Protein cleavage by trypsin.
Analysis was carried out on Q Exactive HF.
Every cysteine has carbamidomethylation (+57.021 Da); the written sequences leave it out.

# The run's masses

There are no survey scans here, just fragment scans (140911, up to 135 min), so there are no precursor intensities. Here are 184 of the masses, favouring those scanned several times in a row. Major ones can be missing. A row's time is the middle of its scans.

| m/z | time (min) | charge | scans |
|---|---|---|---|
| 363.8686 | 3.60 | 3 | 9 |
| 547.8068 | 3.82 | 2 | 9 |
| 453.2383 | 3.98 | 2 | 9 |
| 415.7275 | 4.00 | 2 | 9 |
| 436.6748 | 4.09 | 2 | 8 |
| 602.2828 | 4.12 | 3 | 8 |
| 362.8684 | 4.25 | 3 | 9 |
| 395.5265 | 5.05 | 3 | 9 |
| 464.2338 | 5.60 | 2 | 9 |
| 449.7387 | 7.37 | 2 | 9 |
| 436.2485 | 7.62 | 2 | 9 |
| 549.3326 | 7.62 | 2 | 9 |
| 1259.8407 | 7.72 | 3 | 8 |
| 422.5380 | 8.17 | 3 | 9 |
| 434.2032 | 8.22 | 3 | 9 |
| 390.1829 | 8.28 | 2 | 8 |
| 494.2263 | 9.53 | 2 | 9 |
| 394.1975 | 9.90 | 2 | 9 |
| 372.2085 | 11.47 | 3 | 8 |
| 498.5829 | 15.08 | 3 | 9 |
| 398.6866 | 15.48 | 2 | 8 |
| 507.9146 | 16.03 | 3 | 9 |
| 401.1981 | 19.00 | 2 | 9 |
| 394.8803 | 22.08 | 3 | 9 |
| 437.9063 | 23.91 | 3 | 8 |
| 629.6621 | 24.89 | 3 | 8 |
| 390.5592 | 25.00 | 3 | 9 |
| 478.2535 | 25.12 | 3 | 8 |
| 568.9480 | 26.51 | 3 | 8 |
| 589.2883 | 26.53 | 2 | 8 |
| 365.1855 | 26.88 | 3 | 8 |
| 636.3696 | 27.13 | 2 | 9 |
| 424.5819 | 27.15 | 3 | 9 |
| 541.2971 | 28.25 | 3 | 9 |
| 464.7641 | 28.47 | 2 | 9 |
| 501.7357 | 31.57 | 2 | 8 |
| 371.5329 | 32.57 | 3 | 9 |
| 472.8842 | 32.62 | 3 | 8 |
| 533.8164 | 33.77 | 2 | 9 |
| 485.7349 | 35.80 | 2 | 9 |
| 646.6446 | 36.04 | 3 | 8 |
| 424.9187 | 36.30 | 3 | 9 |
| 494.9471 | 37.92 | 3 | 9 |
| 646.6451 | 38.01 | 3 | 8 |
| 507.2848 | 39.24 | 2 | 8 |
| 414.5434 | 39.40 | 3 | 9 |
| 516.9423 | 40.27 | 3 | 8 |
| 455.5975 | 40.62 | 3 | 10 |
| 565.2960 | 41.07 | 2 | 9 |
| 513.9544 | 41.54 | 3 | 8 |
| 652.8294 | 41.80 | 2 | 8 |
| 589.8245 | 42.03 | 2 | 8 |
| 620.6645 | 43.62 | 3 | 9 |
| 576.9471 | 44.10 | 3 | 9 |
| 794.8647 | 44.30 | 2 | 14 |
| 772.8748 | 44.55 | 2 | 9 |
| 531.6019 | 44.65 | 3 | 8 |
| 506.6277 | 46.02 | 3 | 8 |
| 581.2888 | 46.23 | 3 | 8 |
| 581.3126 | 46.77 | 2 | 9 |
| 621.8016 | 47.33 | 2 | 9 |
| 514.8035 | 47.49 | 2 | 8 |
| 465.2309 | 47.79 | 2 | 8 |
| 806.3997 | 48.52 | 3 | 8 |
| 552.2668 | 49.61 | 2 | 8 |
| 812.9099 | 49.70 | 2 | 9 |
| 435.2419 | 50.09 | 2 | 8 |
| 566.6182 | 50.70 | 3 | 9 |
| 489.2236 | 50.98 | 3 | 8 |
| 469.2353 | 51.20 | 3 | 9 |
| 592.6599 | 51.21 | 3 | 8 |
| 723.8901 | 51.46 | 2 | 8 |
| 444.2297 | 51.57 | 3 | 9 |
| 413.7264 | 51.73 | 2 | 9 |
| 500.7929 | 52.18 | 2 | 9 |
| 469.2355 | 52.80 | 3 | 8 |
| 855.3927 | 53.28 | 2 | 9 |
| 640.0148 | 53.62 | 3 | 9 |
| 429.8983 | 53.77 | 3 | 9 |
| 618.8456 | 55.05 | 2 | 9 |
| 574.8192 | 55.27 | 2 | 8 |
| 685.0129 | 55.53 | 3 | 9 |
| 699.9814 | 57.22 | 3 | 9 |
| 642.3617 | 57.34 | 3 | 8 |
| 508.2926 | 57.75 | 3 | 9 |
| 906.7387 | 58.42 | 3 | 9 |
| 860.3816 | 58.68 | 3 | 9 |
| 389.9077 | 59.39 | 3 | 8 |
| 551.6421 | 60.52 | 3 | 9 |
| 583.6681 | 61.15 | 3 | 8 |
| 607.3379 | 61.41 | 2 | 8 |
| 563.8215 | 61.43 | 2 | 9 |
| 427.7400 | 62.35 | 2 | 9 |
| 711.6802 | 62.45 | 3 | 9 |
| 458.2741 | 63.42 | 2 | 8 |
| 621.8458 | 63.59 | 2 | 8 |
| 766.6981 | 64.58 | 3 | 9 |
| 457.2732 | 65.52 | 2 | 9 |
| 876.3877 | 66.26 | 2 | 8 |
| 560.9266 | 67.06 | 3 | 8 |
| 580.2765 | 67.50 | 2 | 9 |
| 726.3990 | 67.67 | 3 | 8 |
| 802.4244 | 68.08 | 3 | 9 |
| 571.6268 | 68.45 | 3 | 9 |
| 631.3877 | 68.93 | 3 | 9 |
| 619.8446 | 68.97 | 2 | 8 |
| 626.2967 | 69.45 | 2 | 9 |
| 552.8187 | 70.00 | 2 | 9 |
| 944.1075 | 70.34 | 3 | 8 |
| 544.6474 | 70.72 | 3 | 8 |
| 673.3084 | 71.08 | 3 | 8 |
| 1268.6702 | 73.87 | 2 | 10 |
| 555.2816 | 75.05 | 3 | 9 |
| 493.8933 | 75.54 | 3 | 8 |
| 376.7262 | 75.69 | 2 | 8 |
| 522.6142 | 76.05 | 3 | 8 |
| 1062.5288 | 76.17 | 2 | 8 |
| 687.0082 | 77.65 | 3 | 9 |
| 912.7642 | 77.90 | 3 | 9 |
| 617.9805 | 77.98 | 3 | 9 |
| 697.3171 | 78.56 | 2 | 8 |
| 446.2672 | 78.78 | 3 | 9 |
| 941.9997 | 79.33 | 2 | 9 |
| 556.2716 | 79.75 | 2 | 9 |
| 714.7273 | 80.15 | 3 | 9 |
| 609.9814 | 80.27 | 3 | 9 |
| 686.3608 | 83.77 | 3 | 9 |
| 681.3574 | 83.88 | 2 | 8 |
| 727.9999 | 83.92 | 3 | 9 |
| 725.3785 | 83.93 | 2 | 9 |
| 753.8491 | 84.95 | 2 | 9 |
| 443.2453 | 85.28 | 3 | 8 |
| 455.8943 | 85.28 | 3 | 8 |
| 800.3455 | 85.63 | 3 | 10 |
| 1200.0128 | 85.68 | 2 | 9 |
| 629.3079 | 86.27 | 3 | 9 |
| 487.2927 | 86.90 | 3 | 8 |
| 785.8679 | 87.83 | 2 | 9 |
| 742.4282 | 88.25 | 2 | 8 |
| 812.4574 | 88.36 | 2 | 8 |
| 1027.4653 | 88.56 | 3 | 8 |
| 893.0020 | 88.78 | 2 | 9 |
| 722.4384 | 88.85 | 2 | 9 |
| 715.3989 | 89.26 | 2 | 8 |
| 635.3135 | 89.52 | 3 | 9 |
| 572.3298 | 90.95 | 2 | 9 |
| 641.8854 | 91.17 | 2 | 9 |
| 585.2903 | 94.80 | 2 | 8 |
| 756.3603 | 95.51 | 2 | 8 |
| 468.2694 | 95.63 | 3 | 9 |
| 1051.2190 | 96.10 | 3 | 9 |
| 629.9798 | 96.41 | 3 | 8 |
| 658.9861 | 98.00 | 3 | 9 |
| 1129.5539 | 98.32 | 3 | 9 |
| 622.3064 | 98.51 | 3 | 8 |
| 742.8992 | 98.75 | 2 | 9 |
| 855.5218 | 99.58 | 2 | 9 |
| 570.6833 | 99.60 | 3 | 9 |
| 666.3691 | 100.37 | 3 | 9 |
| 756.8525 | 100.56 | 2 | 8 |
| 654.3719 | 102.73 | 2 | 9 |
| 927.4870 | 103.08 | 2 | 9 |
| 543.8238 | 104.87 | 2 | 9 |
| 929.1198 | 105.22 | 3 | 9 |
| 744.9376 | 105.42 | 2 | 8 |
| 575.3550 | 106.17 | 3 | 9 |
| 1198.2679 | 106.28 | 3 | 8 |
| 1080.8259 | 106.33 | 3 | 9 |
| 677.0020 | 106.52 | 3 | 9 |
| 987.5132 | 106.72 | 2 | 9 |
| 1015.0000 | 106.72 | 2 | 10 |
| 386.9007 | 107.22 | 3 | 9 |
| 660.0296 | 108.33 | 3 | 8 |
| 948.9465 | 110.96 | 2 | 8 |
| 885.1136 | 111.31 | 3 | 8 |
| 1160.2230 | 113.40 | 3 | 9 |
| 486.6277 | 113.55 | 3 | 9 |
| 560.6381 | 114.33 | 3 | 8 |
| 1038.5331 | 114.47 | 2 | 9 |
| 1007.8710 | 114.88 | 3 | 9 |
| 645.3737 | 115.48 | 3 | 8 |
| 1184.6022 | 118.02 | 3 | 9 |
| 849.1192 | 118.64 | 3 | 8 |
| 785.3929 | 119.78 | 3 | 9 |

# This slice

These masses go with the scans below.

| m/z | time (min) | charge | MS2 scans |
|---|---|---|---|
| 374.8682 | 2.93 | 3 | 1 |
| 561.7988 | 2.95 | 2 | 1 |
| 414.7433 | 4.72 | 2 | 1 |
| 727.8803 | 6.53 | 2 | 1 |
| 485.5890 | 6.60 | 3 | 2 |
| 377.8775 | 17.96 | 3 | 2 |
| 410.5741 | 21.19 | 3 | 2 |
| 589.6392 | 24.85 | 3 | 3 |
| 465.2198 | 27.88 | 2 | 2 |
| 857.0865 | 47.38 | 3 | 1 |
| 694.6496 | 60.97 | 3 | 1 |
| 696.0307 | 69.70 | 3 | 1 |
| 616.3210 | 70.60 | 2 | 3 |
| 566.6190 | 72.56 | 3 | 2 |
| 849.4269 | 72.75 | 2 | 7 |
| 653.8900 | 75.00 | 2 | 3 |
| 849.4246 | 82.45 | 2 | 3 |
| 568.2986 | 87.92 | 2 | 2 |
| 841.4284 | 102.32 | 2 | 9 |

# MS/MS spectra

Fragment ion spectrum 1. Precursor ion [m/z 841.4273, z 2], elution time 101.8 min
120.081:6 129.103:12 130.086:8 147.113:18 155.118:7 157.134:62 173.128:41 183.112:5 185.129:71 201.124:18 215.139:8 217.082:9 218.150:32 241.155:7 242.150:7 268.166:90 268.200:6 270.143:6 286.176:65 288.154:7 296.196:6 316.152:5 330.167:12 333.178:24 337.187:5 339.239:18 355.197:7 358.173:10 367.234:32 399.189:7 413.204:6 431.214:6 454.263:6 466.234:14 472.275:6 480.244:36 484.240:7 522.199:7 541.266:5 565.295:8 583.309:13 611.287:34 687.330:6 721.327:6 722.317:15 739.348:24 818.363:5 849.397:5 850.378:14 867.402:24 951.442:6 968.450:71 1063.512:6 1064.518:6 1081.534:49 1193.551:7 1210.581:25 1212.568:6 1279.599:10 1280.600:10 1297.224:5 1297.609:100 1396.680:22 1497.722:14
Putative peptide: ALTVSELTQQMFDAK (very strong)
Peak annotations:
m/z 147.11: y1+ +K
m/z 218.15: y2+ +A
m/z 333.18: y3+ +D
m/z 480.24: y4+ +F
m/z 611.29: y5+ +M
m/z 739.35: y6+ +Q
m/z 867.40: y7+ +Q
m/z 968.45: y8+ +T
m/z 1081.53: y9+ +L
m/z 541.27: y9++
m/z 1210.58: y10+ +E
m/z 1297.61: y11+ +S
m/z 1396.68: y12+ +V
m/z 1497.72: y13+ +T
m/z 185.13: b2+ +AL
m/z 286.18: b3+ +T
m/z 472.28: b5+ +VS
m/z 129.10: y1-H2O+
m/z 130.09: y1-NH3+
m/z 201.12: y2-NH3+
m/z 316.15: y3-NH3+
m/z 721.33: y6-H2O+
m/z 722.32: y6-NH3+
m/z 849.40: y7-H2O+
m/z 850.38: y7-NH3+
m/z 1064.52: y9-NH3+
m/z 1193.55: y10-NH3+
m/z 1279.60: y11-H2O+
m/z 268.17: b3-H2O+
m/z 367.23: b4-H2O+
m/z 454.26: b5-H2O+
m/z 583.31: b6-H2O+
m/z 157.13: a2+
m/z 215.14: int(LT)
m/z 217.08: int(SE)
m/z 270.14: int(TVS-H2O)
m/z 288.15: int(TVS)
m/z 330.17: int(SEL)
m/z 358.17: int(TQQ)
m/z 431.21: int(SELT)
m/z 522.20: int(QMFD)
m/z 120.08: imm(F)
m/z 1280.60: y11-H2O+ isotope

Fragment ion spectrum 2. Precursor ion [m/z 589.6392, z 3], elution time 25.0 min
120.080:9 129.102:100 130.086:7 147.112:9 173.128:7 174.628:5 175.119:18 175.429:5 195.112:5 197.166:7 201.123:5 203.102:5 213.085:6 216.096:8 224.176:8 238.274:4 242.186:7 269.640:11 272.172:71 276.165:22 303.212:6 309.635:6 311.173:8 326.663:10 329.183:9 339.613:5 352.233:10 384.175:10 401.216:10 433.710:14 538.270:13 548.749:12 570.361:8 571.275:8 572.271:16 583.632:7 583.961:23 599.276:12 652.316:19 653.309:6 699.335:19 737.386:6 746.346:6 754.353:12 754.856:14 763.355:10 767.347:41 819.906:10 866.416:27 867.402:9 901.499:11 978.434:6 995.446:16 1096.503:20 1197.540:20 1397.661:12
Putative peptide: no peptide assigned

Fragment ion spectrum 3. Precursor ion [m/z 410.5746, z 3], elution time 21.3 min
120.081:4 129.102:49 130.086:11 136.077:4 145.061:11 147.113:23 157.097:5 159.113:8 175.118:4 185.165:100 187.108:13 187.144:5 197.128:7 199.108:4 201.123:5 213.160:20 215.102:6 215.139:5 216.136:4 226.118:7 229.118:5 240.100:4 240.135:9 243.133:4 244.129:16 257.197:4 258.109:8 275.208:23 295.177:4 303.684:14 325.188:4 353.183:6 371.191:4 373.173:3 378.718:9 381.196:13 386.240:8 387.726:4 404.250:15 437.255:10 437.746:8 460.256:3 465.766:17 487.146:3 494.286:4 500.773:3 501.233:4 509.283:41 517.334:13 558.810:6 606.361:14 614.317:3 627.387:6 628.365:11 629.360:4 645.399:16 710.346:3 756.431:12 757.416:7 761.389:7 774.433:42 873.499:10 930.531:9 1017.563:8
Putative peptide: LVSGVEQIEKK (very strong)
Peak annotations:
m/z 147.11: y1+ +K
m/z 275.21: y2+ +K
m/z 404.25: y3+ +E
m/z 517.33: y4+ +I
m/z 645.40: y5+ +Q
m/z 774.43: y6+ +E
m/z 387.73: y6++
m/z 873.50: y7+ +V
m/z 437.26: y7++
m/z 930.53: y8+ +G
m/z 465.77: y8++
m/z 1017.56: y9+ +S
m/z 509.28: y9++
m/z 558.81: y10++ +V
m/z 213.16: b2+ +LV
m/z 129.10: y1-H2O+
m/z 130.09: y1-NH3+
m/z 257.20: y2-H2O+
m/z 386.24: y3-H2O+
m/z 627.39: y5-H2O+
m/z 628.37: y5-NH3+
m/z 756.43: y6-H2O+
m/z 757.42: y6-NH3+
m/z 378.72: y6-H2O++
m/z 500.77: y9-NH3++
m/z 185.17: a2+
m/z 145.06: int(SG)
m/z 157.10: int(GV)
m/z 159.11: int(VS-CO)
m/z 187.11: int(VS)
m/z 201.12: int(VE-CO)
m/z 215.14: int(IE-CO)
m/z 226.12: int(VSG-H2O)
m/z 229.12: int(VE)
m/z 240.10: int(EQ-H2O)
m/z 243.13: int(IE)
m/z 244.13: int(VSG)
m/z 258.11: int(EQ)
m/z 353.18: int(EQI-H2O)
m/z 371.19: int(EQI)
m/z 373.17: int(SGVE)

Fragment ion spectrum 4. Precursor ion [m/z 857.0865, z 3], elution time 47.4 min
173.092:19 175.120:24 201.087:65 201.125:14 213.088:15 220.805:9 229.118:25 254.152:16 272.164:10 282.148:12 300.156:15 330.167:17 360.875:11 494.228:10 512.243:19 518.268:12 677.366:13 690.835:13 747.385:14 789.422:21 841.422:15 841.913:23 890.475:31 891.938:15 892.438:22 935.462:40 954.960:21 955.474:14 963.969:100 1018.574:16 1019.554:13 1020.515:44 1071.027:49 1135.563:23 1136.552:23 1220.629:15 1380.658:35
Putative peptide: EAVETLGSTSTICSDKTGTLTQNR (very strong)
Peak annotations:
m/z 175.12: y1+ +R
m/z 518.27: y4+ +TQN
m/z 789.42: y7+ +GTL
m/z 890.48: y8+ +T
m/z 1018.57: y9+ +K
m/z 1220.63: y11+ +SD
m/z 1380.66: y12+ +C
m/z 690.84: y12++
m/z 747.39: y13++ +I
m/z 841.42: y15++ +ST
m/z 891.94: y16++ +T
m/z 935.46: y17++ +S
m/z 963.97: y18++ +G
m/z 1020.52: y19++ +L
m/z 1071.03: y20++ +T
m/z 1135.56: y21++ +E
m/z 201.09: b2+ +EA
m/z 300.16: b3+ +V
m/z 954.96: y18-H2O++
m/z 282.15: b3-H2O+
m/z 512.24: b5-H2O+
m/z 173.09: a2+
m/z 272.16: a3+
m/z 201.13: int(VE-CO)
m/z 229.12: int(VE)
m/z 330.17: int(VET)
m/z 892.44: y16++ isotope

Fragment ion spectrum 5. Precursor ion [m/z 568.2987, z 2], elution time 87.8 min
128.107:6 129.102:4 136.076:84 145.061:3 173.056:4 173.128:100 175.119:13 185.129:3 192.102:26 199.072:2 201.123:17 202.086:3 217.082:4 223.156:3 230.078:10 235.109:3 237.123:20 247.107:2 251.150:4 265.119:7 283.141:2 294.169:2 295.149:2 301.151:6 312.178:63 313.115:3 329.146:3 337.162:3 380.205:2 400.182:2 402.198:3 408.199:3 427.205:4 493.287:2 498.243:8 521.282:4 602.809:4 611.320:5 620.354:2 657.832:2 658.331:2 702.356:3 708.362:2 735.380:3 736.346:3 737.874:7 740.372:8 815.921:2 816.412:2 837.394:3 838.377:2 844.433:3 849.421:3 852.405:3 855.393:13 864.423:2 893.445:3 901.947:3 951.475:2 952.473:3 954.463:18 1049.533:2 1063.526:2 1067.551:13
Putative peptide: LAVGDWFTAR (strong)
Peak annotations:
m/z 175.12: y1+ +R
m/z 852.41: y7+
m/z 951.48: y8+ +V
m/z 185.13: b2+ +LA

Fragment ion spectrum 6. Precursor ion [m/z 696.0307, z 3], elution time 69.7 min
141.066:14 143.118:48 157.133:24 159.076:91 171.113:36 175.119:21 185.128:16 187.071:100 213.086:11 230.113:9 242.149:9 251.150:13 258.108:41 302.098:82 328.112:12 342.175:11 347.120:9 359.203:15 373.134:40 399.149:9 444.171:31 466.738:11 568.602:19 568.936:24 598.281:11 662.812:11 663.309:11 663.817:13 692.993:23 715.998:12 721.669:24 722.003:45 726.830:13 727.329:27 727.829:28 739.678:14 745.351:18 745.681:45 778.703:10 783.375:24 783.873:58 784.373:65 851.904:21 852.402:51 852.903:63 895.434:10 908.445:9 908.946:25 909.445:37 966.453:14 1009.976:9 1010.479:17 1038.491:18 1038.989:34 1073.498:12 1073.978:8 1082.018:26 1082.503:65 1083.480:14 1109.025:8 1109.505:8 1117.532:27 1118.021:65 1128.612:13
Putative peptide: unassigned

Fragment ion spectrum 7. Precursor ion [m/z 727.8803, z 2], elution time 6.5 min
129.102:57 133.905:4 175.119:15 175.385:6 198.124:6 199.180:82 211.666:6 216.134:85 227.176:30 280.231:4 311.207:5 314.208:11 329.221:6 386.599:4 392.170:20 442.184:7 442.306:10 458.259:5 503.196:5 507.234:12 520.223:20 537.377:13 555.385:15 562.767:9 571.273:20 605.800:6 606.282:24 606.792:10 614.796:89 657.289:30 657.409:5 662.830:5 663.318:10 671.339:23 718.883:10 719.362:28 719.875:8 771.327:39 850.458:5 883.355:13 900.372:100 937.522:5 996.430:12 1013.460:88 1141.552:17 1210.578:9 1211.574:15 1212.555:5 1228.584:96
Putative peptide: IISKIENHQGCR (very strong)
Peak annotations:
m/z 175.12: y1+ +R
m/z 392.17: y3+ +GC
m/z 520.22: y4+ +Q
m/z 657.29: y5+ +H
m/z 771.33: y6+ +N
m/z 900.37: y7+ +E
m/z 1013.46: y8+ +I
m/z 507.23: y8++
m/z 1141.55: y9+ +K
m/z 571.27: y9++
m/z 1228.58: y10+ +S
m/z 614.80: y10++
m/z 671.34: y11++ +I
m/z 227.18: b2+ +II
m/z 314.21: b3+ +S
m/z 442.31: b4+ +K
m/z 555.39: b5+ +I
m/z 503.20: y4-NH3+
m/z 883.36: y7-NH3+
m/z 442.18: y7-NH3++
m/z 996.43: y8-NH3+
m/z 562.77: y9-NH3++
m/z 1210.58: y10-H2O+
m/z 1211.57: y10-NH3+
m/z 605.80: y10-H2O++
m/z 606.28: y10-NH3++
m/z 662.83: y11-NH3++
m/z 537.38: b5-H2O+
m/z 199.18: a2+
m/z 718.88: p-H2O++
m/z 719.36: p-NH3++
m/z 198.12: int(SK-H2O)
m/z 216.13: int(SK)
m/z 458.26: int(SKIE)

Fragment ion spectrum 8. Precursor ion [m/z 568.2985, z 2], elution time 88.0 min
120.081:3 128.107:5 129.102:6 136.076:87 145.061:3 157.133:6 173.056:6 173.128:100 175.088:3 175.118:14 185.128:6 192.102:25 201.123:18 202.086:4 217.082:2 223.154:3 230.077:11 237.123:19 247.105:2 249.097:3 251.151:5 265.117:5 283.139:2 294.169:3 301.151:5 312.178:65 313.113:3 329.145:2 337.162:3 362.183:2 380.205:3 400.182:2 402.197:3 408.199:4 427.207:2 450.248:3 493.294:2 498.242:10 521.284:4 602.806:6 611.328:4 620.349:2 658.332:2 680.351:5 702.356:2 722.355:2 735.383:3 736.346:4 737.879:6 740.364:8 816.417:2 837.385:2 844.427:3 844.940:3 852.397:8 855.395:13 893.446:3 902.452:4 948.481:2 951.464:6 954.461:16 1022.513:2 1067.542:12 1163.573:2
Same precursor as scan 5 and at about the same time. The peaks in common include that scan's b2+, y1+, y7+ and y8+.
Putative peptide: LAVGDWFTAR (strong)
Peak annotations:
m/z 175.12: y1+ +R
m/z 680.35: y5+
m/z 852.40: y7+ +GD
m/z 951.46: y8+ +V
m/z 185.13: b2+ +LA
m/z 157.13: a2+
m/z 120.08: imm(F)

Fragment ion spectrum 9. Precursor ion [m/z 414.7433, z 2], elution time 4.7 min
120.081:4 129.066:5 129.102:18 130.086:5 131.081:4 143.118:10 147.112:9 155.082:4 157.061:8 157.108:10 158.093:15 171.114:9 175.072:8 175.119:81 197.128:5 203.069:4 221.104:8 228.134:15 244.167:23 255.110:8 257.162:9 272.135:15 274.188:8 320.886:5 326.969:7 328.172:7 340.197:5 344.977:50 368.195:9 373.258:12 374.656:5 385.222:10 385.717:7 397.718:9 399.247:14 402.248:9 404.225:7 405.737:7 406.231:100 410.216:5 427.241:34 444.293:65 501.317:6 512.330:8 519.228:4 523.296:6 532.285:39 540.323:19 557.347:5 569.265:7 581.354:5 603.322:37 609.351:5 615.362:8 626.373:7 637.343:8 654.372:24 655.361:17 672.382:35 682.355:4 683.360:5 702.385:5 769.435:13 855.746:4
Putative peptide: RGNVQVR (strong)
Peak annotations:
m/z 175.12: y1+ +R
m/z 274.19: y2+ +V
m/z 402.25: y3+ +Q
m/z 501.32: y4+ +V
m/z 615.36: y5+ +N
m/z 672.38: y6+ +G
m/z 328.17: b3+ +RGN
m/z 427.24: b4+ +V
m/z 654.37: b6+ +QV
m/z 157.11: y1-H2O+
m/z 158.09: y1-NH3+
m/z 257.16: y2-NH3+
m/z 385.22: y3-NH3+
m/z 655.36: y6-NH3+
m/z 410.22: b4-NH3+
m/z 637.34: b6-NH3+
m/z 399.25: a4+
m/z 626.37: a6+
m/z 405.74: p-H2O++
m/z 406.23: p-NH3++
m/z 228.13: int(VQ)

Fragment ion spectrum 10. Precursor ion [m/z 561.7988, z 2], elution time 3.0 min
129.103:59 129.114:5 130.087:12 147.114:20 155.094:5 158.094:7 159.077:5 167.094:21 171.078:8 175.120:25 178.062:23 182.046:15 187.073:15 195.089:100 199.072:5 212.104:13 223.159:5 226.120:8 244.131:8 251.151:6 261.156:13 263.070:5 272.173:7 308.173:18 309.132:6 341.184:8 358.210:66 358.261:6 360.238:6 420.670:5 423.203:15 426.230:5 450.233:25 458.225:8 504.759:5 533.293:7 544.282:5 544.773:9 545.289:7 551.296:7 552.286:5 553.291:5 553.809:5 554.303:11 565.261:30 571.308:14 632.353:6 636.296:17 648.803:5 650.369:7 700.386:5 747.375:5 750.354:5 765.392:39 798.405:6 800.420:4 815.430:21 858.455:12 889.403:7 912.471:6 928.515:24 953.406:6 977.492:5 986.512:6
Putative peptide: GHIDKVDPNK (very strong)
Peak annotations:
m/z 147.11: y1+ +K
m/z 261.16: y2+ +N
m/z 358.21: y3+ +P
m/z 815.43: y7+
m/z 928.52: y8+ +I
m/z 533.29: y9++ +H
m/z 195.09: b2+ +GH
m/z 308.17: b3+ +I
m/z 423.20: b4+ +D
m/z 551.30: b5+ +K
m/z 650.37: b6+ +V
m/z 765.39: b7+ +D
m/z 129.10: y1-H2O+
m/z 130.09: y1-NH3+
m/z 244.13: y2-NH3+
m/z 341.18: y3-NH3+
m/z 798.41: y7-NH3+
m/z 632.35: b6-H2O+
m/z 747.38: b7-H2O+
m/z 167.09: a2+
m/z 553.29: p-NH3++
m/z 212.10: int(PN)
m/z 251.15: int(HI)
m/z 458.23: int(DKVD)

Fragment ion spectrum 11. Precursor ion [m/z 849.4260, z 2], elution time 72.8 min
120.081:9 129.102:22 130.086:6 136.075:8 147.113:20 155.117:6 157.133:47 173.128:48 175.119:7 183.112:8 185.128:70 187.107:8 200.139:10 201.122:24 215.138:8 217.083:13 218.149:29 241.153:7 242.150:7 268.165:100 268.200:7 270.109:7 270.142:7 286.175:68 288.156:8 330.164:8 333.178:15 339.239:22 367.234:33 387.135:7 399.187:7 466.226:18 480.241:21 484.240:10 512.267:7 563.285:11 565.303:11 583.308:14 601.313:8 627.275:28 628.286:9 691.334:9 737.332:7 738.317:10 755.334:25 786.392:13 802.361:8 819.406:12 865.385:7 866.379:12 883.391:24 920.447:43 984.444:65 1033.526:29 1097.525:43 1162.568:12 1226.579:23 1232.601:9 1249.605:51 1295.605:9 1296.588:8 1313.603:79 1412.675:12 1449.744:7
Compared with scan 1, this peptide measures about 16.00 Da heavier. Recurring here: that scan's b2+, b3+, y1+, y2+, y3+ and y4+. Moved by the same mass: that scan's y5+ to 627.28, y6+ to 755.33, y7+ to 883.39, y8+ to 984.44, y9+ to 1097.53.
Putative peptide: ALTVSELTQQM(+15.99)FDAK (very strong)
Peak annotations:
m/z 147.11: y1+ +K
m/z 218.15: y2+ +A
m/z 333.18: y3+ +D
m/z 480.24: y4+ +F
m/z 627.28: y5+ +M(+15.99)
m/z 755.33: y6+ +Q
m/z 883.39: y7+ +Q
m/z 984.44: y8+ +T
m/z 1097.53: y9+ +L
m/z 1226.58: y10+ +E
m/z 1313.60: y11+ +S
m/z 1412.68: y12+ +V
m/z 185.13: b2+ +AL
m/z 286.18: b3+ +T
m/z 601.31: b6+ +VSE
m/z 129.10: y1-H2O+
m/z 130.09: y1-NH3+
m/z 200.14: y2-H2O+
m/z 201.12: y2-NH3+
m/z 563.29: y5-CH4SO+
m/z 691.33: y6-CH4SO+
m/z 737.33: y6-H2O+
m/z 738.32: y6-NH3+
m/z 865.39: y7-H2O+
m/z 866.38: y7-NH3+
m/z 920.45: y8-CH4SO+
m/z 1033.53: y9-CH4SO+
m/z 1162.57: y10-CH4SO+
m/z 1249.61: y11-CH4SO+
m/z 1295.61: y11-H2O+
m/z 1296.59: y11-NH3+
m/z 268.17: b3-H2O+
m/z 367.23: b4-H2O+
m/z 583.31: b6-H2O+
m/z 157.13: a2+
m/z 187.11: int(VS)
m/z 215.14: int(LT)
m/z 217.08: int(SE)
m/z 270.14: int(TVS-H2O)
m/z 288.16: int(TVS)
m/z 330.16: int(SEL)
m/z 120.08: imm(F)

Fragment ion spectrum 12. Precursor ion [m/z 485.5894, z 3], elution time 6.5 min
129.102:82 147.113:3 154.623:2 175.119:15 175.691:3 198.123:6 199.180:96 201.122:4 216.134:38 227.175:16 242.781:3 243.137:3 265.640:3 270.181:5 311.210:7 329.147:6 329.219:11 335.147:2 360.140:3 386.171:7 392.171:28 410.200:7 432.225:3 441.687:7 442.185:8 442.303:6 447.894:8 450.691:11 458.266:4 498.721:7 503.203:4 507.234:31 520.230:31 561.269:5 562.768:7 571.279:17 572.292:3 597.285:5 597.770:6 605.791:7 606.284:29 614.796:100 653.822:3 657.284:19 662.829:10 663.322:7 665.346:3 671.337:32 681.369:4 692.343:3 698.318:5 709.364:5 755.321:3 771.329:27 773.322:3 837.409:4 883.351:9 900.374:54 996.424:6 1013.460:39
Same neutral mass as scan 7, in a different charge state and at about the same time. Shared peaks include that scan's y5+, y6+, y7+, y8+, y8++, y9++, y10++ and y11++.
Putative peptide: IISKIENHQGCR (very strong)
Peak annotations:
m/z 175.12: y1+ +R
m/z 335.15: y2+ +C
m/z 392.17: y3+ +G
m/z 520.23: y4+ +Q
m/z 657.28: y5+ +H
m/z 329.15: y5++
m/z 771.33: y6+ +N
m/z 386.17: y6++
m/z 900.37: y7+ +E
m/z 450.69: y7++
m/z 1013.46: y8+ +I
m/z 507.23: y8++
m/z 571.28: y9++ +K
m/z 614.80: y10++ +S
m/z 410.20: y10+++
m/z 671.34: y11++ +I
m/z 447.89: y11+++
m/z 227.18: b2+ +II
m/z 442.30: b4+ +SK
m/z 503.20: y4-NH3+
m/z 883.35: y7-NH3+
m/z 441.69: y7-H2O++
m/z 996.42: y8-NH3+
m/z 498.72: y8-NH3++
m/z 562.77: y9-NH3++
m/z 605.79: y10-H2O++
m/z 606.28: y10-NH3++
m/z 662.83: y11-NH3++
m/z 199.18: a2+
m/z 198.12: int(SK-H2O)
m/z 201.12: int(IS)
m/z 216.13: int(SK)
m/z 311.21: int(ISK-H2O)
m/z 329.22: int(ISK)

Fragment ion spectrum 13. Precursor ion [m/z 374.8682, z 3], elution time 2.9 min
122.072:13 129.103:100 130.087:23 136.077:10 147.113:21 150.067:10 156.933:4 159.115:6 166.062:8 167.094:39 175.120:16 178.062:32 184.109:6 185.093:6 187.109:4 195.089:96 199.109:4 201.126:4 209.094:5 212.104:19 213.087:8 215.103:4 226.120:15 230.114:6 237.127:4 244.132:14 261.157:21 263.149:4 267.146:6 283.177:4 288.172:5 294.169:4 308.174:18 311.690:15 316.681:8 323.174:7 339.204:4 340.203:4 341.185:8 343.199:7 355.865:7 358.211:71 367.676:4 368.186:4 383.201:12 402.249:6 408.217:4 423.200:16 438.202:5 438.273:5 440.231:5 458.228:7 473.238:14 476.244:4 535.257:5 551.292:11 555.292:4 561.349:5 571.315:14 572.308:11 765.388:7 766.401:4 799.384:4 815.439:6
Same neutral mass as scan 10, in a different charge state and at about the same time. Shared peaks include scan 10's b2+, b3+, b4+, b5+, b7+, y1+, y2+ and y3+.
Putative peptide: GHIDKVDPNK (very strong)
Peak annotations:
m/z 147.11: y1+ +K
m/z 261.16: y2+ +N
m/z 358.21: y3+ +P
m/z 473.24: y4+ +D
m/z 572.31: y5+ +V
m/z 408.22: y7++ +DK
m/z 355.87: y9+++ +HI
m/z 195.09: b2+ +GH
m/z 308.17: b3+ +I
m/z 423.20: b4+ +D
m/z 212.10: b4++
m/z 551.29: b5+ +K
m/z 765.39: b7+ +VD
m/z 383.20: b7++
m/z 129.10: y1-H2O+
m/z 130.09: y1-NH3+
m/z 244.13: y2-NH3+
m/z 341.19: y3-NH3+
m/z 267.15: b5-H2O++
m/z 316.68: b6-H2O++
m/z 167.09: a2+
m/z 185.09: int(DP-CO)
m/z 187.11: int(VD-CO)
m/z 213.09: int(DP)
m/z 215.10: int(VD)
m/z 343.20: int(DKV)
m/z 458.23: int(DKVD)

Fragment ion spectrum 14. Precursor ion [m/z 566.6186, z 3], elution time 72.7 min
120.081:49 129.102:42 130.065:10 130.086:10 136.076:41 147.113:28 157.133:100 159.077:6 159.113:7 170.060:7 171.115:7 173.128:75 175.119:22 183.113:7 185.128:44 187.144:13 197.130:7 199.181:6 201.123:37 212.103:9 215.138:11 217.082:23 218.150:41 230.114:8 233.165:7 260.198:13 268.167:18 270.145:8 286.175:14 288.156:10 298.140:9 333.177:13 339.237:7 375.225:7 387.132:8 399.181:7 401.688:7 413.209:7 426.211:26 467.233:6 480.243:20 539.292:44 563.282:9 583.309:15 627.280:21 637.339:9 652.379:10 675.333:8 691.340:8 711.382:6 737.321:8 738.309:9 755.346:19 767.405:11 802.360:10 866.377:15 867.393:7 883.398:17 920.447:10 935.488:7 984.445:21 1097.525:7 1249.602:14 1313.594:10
Same neutral mass as scan 11, in a different charge state and at about the same time. Recurring here: scan 11's y3+, y4+, y5+, y6+, y7+, y8+, y9+ and y11+.
Putative peptide: ALTVSELTQQM(+15.99)FDAK (very strong)
Peak annotations:
m/z 147.11: y1+ +K
m/z 218.15: y2+ +A
m/z 333.18: y3+ +D
m/z 480.24: y4+ +F
m/z 627.28: y5+ +M(+15.99)
m/z 755.35: y6+ +Q
m/z 883.40: y7+ +Q
m/z 984.45: y8+ +T
m/z 1097.53: y9+ +L
m/z 1313.59: y11+ +SE
m/z 185.13: b2+ +AL
m/z 286.18: b3+ +T
m/z 129.10: y1-H2O+
m/z 130.09: y1-NH3+
m/z 201.12: y2-NH3+
m/z 563.28: y5-CH4SO+
m/z 691.34: y6-CH4SO+
m/z 737.32: y6-H2O+
m/z 738.31: y6-NH3+
m/z 866.38: y7-NH3+
m/z 920.45: y8-CH4SO+
m/z 1249.60: y11-CH4SO+
m/z 268.17: b3-H2O+
m/z 583.31: b6-H2O+
m/z 157.13: a2+
m/z 187.14: int(LT-CO)
m/z 197.13: int(LT-H2O)
m/z 212.10: int(TQ-H2O)
m/z 215.14: int(LT)
m/z 217.08: int(SE)
m/z 230.11: int(TQ)
m/z 270.15: int(TVS-H2O)
m/z 288.16: int(TVS)
m/z 120.08: imm(F)

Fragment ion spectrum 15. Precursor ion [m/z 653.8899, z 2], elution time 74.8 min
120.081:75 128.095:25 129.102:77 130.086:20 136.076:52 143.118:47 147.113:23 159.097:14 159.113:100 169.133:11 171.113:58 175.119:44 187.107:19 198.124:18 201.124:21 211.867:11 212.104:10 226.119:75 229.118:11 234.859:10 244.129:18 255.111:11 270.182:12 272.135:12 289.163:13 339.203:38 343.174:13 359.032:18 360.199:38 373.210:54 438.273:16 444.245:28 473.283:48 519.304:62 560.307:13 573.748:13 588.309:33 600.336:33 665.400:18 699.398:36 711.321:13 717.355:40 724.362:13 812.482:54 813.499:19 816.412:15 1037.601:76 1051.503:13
Putative peptide: GLVPQLVGVAPEK (very strong)
Peak annotations:
m/z 147.11: y1+ +K
m/z 373.21: y3+ +PE
m/z 444.25: y4+ +A
m/z 600.34: y6+ +GV
m/z 699.40: y7+ +V
m/z 812.48: y8+ +L
m/z 1037.60: y10+ +PQ
m/z 519.30: y10++
m/z 171.11: b2+ +GL
m/z 270.18: b3+ +V
m/z 129.10: y1-H2O+
m/z 130.09: y1-NH3+
m/z 143.12: a2+
m/z 339.20: int(PQL)
m/z 438.27: int(LVPQ)

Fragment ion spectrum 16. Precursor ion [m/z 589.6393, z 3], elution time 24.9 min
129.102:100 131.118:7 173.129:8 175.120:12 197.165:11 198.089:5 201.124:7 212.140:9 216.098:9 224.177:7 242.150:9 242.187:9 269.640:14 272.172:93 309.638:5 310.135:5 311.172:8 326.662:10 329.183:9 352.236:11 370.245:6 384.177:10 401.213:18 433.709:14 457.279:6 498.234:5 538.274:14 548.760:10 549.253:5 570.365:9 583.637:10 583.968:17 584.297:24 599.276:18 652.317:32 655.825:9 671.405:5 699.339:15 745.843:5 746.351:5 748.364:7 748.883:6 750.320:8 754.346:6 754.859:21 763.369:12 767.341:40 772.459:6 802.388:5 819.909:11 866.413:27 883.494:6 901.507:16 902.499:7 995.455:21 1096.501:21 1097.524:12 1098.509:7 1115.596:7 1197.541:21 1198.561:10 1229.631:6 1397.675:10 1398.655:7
Putative peptide: no confident match

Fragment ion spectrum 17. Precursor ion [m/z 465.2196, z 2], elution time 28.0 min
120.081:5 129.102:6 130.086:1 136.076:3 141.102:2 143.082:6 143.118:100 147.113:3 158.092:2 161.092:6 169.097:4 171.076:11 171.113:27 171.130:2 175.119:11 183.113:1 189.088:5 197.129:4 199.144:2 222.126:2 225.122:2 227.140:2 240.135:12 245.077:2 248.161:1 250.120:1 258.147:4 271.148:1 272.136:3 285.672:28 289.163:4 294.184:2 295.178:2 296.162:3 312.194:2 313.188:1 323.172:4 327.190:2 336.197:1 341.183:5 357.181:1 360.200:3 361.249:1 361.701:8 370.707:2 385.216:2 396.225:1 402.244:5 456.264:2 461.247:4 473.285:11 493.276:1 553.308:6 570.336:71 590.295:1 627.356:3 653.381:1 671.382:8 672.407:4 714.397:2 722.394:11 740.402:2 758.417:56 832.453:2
Putative peptide: (-17.03)-QLDETANR (strong)
Peak annotations:
m/z 175.12: y1+ +R
m/z 289.16: y2+ +N
m/z 360.20: y3+ +A
m/z 461.25: y4+ +T
m/z 590.30: y5+ +E
m/z 225.12: b2+ +(-17.03)-QL
m/z 158.09: y1-NH3+
m/z 272.14: y2-NH3+
m/z 222.13: y4-H2O++
m/z 197.13: a2+

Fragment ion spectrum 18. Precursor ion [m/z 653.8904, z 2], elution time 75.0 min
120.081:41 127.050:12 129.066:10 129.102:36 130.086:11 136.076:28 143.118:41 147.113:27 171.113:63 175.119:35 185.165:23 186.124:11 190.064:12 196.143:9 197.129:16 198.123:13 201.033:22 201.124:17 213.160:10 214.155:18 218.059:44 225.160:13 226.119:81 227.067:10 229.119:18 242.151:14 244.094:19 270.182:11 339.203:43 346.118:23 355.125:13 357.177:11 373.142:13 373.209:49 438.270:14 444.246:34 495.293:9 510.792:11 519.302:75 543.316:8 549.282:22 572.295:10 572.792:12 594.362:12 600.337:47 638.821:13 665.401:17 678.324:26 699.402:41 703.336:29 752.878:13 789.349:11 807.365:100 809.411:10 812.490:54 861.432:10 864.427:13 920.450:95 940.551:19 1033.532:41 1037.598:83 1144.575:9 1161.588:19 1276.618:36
The same precursor as scan 15 and at about the same time. The peaks in common include scan 15's y1+, y3+, y4+, y6+, y7+, y8+, y10+ and y10++.
Putative peptide: GLVPQLVGVAPEK (very strong)
Peak annotations:
m/z 147.11: y1+ +K
m/z 373.21: y3+ +PE
m/z 444.25: y4+ +A
m/z 543.32: y5+ +V
m/z 600.34: y6+ +G
m/z 699.40: y7+ +V
m/z 812.49: y8+ +L
m/z 940.55: y9+ +Q
m/z 1037.60: y10+ +P
m/z 519.30: y10++
m/z 171.11: b2+ +GL
m/z 270.18: b3+ +V
m/z 495.29: b5+ +PQ
m/z 129.10: y1-H2O+
m/z 130.09: y1-NH3+
m/z 510.79: y10-NH3++
m/z 143.12: a2+
m/z 339.20: int(PQL)
m/z 438.27: int(LVPQ)
m/z 594.36: int(PQLVGV)

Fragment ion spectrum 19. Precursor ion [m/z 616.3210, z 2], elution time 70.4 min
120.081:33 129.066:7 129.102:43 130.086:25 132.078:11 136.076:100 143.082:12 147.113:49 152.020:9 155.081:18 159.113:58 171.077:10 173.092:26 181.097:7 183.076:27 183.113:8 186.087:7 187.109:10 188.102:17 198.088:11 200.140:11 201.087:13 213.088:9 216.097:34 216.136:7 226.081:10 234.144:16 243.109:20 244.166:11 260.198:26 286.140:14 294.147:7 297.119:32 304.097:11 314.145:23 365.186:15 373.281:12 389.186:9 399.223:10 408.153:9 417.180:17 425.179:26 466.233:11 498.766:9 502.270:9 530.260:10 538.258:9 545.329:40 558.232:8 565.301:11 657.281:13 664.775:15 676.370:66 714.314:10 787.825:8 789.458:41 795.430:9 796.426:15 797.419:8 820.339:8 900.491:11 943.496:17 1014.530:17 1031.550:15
Putative peptide: EANQLMGDLIK (very strong)
Peak annotations:
m/z 147.11: y1+ +K
m/z 260.20: y2+ +I
m/z 373.28: y3+ +L
m/z 545.33: y5+ +GD
m/z 676.37: y6+ +M
m/z 789.46: y7+ +L
m/z 1031.55: y9+ +NQ
m/z 201.09: b2+ +EA
m/z 129.10: y1-H2O+
m/z 130.09: y1-NH3+
m/z 900.49: y8-NH3+
m/z 1014.53: y9-NH3+
m/z 183.08: b2-H2O+
m/z 297.12: b3-H2O+
m/z 425.18: b4-H2O+
m/z 538.26: b5-H2O+
m/z 173.09: a2+
m/z 286.14: int(GDL)
m/z 304.10: int(MGD)
m/z 314.15: int(ANQ)
m/z 399.22: int(GDLI)
m/z 417.18: int(LMGD)

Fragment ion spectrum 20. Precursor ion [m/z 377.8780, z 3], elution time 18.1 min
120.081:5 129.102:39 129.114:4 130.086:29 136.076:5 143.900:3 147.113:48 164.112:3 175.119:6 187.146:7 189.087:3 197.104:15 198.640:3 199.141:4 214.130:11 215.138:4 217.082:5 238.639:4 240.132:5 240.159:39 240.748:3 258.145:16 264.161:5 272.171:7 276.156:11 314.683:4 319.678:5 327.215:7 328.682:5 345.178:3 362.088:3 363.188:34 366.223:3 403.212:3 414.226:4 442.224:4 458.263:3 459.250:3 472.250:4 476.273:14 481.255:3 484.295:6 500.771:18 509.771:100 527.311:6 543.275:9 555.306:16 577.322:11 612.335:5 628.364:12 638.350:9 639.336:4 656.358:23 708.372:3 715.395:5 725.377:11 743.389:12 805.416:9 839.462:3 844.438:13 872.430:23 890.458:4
Putative peptide: LGRPMTLSEK (very strong)
Peak annotations:
m/z 147.11: y1+ +K
m/z 276.16: y2+ +E
m/z 363.19: y3+ +S
m/z 476.27: y4+ +L
m/z 238.64: y4++
m/z 577.32: y5+ +T
m/z 805.42: y7+ +PM
m/z 403.21: y7++
m/z 481.26: y8++ +R
m/z 509.77: y9++ +G
m/z 327.22: b3+ +LGR
m/z 164.11: b3++
m/z 555.31: b5+ +PM
m/z 656.36: b6+ +T
m/z 328.68: b6++
m/z 129.10: y1-H2O+
m/z 130.09: y1-NH3+
m/z 258.15: y2-H2O+
m/z 345.18: y3-H2O+
m/z 458.26: y4-H2O+
m/z 459.25: y4-NH3+
m/z 472.25: y8-H2O++
m/z 500.77: y9-H2O++
m/z 638.35: b6-H2O+
m/z 639.34: b6-NH3+
m/z 319.68: b6-H2O++
m/z 527.31: a5+
m/z 628.36: a6+
m/z 187.15: int(TL-CO)
m/z 189.09: int(SE-CO)
m/z 214.13: int(GR)
m/z 215.14: int(TL)
m/z 217.08: int(SE)
m/z 442.22: int(GRPM)
m/z 129.11: imm(R)

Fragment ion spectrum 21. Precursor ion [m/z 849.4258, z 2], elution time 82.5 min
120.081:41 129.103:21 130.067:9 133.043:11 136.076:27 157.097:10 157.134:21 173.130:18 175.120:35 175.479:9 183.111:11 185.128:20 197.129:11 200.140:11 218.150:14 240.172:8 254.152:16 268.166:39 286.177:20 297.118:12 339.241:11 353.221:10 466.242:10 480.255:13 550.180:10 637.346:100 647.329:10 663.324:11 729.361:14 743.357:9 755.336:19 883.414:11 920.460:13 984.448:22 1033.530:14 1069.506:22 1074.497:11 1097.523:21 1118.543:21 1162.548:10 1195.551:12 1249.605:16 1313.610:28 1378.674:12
The same precursor as scan 11, but 10 min later. Recurring here: scan 11's b2+, b3+, y2+, y6+, y8+, y9+ and y11+.
Putative peptide: ALTVSELTQQM(+15.99)FDAK (very strong)
Peak annotations:
m/z 218.15: y2+ +AK
m/z 480.26: y4+ +FD
m/z 755.34: y6+ +QM(+15.99)
m/z 883.41: y7+ +Q
m/z 984.45: y8+ +T
m/z 1097.52: y9+ +L
m/z 1313.61: y11+ +SE
m/z 185.13: b2+ +AL
m/z 286.18: b3+ +T
m/z 129.10: y1-H2O+
m/z 200.14: y2-H2O+
m/z 1033.53: y9-CH4SO+
m/z 1249.61: y11-CH4SO+
m/z 268.17: b3-H2O+
m/z 157.13: a2+
m/z 120.08: imm(F)

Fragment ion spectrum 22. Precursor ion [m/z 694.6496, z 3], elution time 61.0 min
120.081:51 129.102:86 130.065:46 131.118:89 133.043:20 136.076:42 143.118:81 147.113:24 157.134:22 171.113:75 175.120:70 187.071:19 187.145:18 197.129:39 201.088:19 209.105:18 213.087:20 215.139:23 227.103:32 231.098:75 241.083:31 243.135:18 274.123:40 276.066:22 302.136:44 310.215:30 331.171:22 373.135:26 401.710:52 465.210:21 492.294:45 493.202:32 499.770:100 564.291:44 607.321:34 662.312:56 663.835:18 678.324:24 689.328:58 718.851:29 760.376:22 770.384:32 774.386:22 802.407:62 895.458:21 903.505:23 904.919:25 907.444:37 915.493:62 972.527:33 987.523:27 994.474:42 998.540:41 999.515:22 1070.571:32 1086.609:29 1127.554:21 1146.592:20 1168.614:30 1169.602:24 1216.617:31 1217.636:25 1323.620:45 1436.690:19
Putative peptide: LCDEQLSNQSHYDFGLR (very strong)
Peak annotations:
m/z 175.12: y1+ +R
m/z 492.29: y4+ +FGL
m/z 607.32: y5+ +D
m/z 770.38: y6+ +Y
m/z 907.44: y7+ +H
m/z 994.47: y8+ +S
m/z 1323.62: y11+ +SNQ
m/z 662.31: y11++
m/z 1436.69: y12+ +L
m/z 718.85: y12++
m/z 904.92: y15++ +DEQ
m/z 274.12: b2+ +LC
m/z 373.14: int(DEQ)
m/z 120.08: imm(F)
m/z 133.04: imm(C(cam))
m/z 136.08: imm(Y)

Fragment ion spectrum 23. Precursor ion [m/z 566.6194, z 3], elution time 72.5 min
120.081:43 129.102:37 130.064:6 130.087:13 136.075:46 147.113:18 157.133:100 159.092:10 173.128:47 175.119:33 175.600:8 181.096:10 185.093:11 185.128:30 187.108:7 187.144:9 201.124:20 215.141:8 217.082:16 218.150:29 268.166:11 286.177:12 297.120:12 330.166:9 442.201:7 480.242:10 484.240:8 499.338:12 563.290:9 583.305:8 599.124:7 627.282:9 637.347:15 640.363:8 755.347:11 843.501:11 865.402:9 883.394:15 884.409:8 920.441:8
Same neutral mass as scan 21, at another charge, but 10 min earlier. Recurring here: that scan's b2+, b3+, y2+, y4+, y6+ and y7+.
Putative peptide: ALTVSELTQQM(+15.99)FDAK (very strong)
Peak annotations:
m/z 147.11: y1+ +K
m/z 218.15: y2+ +A
m/z 480.24: y4+ +FD
m/z 627.28: y5+ +M(+15.99)
m/z 755.35: y6+ +Q
m/z 883.39: y7+ +Q
m/z 442.20: y7++
m/z 185.13: b2+ +AL
m/z 286.18: b3+ +T
m/z 129.10: y1-H2O+
m/z 130.09: y1-NH3+
m/z 201.12: y2-NH3+
m/z 865.40: y7-H2O+
m/z 920.44: y8-CH4SO+
m/z 268.17: b3-H2O+
m/z 583.31: b6-H2O+
m/z 157.13: a2+
m/z 187.11: int(VS)
m/z 187.14: int(LT-CO)
m/z 215.14: int(LT)
m/z 217.08: int(SE)
m/z 330.17: int(SEL)
m/z 120.08: imm(F)

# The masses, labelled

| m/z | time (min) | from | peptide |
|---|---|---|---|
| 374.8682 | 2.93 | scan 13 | GHIDKVDPNK |
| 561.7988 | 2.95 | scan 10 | GHIDKVDPNK |
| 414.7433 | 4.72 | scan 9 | RGNVQVR |
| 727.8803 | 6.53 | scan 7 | IISKIENHQGCR |
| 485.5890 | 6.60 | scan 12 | IISKIENHQGCR |
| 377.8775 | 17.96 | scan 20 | LGRPMTLSEK |
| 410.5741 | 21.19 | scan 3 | LVSGVEQIEKK |
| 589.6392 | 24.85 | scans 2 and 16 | unknown |
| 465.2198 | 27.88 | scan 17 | (-17.03)-QLDETANR |
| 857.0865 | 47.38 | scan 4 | EAVETLGSTSTICSDKTGTLTQNR |
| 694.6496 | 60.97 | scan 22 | LCDEQLSNQSHYDFGLR |
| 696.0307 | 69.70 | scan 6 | unknown |
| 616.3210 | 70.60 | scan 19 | EANQLMGDLIK |
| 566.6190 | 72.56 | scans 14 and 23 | ALTVSELTQQM(+15.99)FDAK |
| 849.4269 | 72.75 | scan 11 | ALTVSELTQQM(+15.99)FDAK |
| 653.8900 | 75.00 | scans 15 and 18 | GLVPQLVGVAPEK |
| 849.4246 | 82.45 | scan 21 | ALTVSELTQQM(+15.99)FDAK |
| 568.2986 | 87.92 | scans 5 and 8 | LAVGDWFTAR |
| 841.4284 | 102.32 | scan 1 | ALTVSELTQQMFDAK |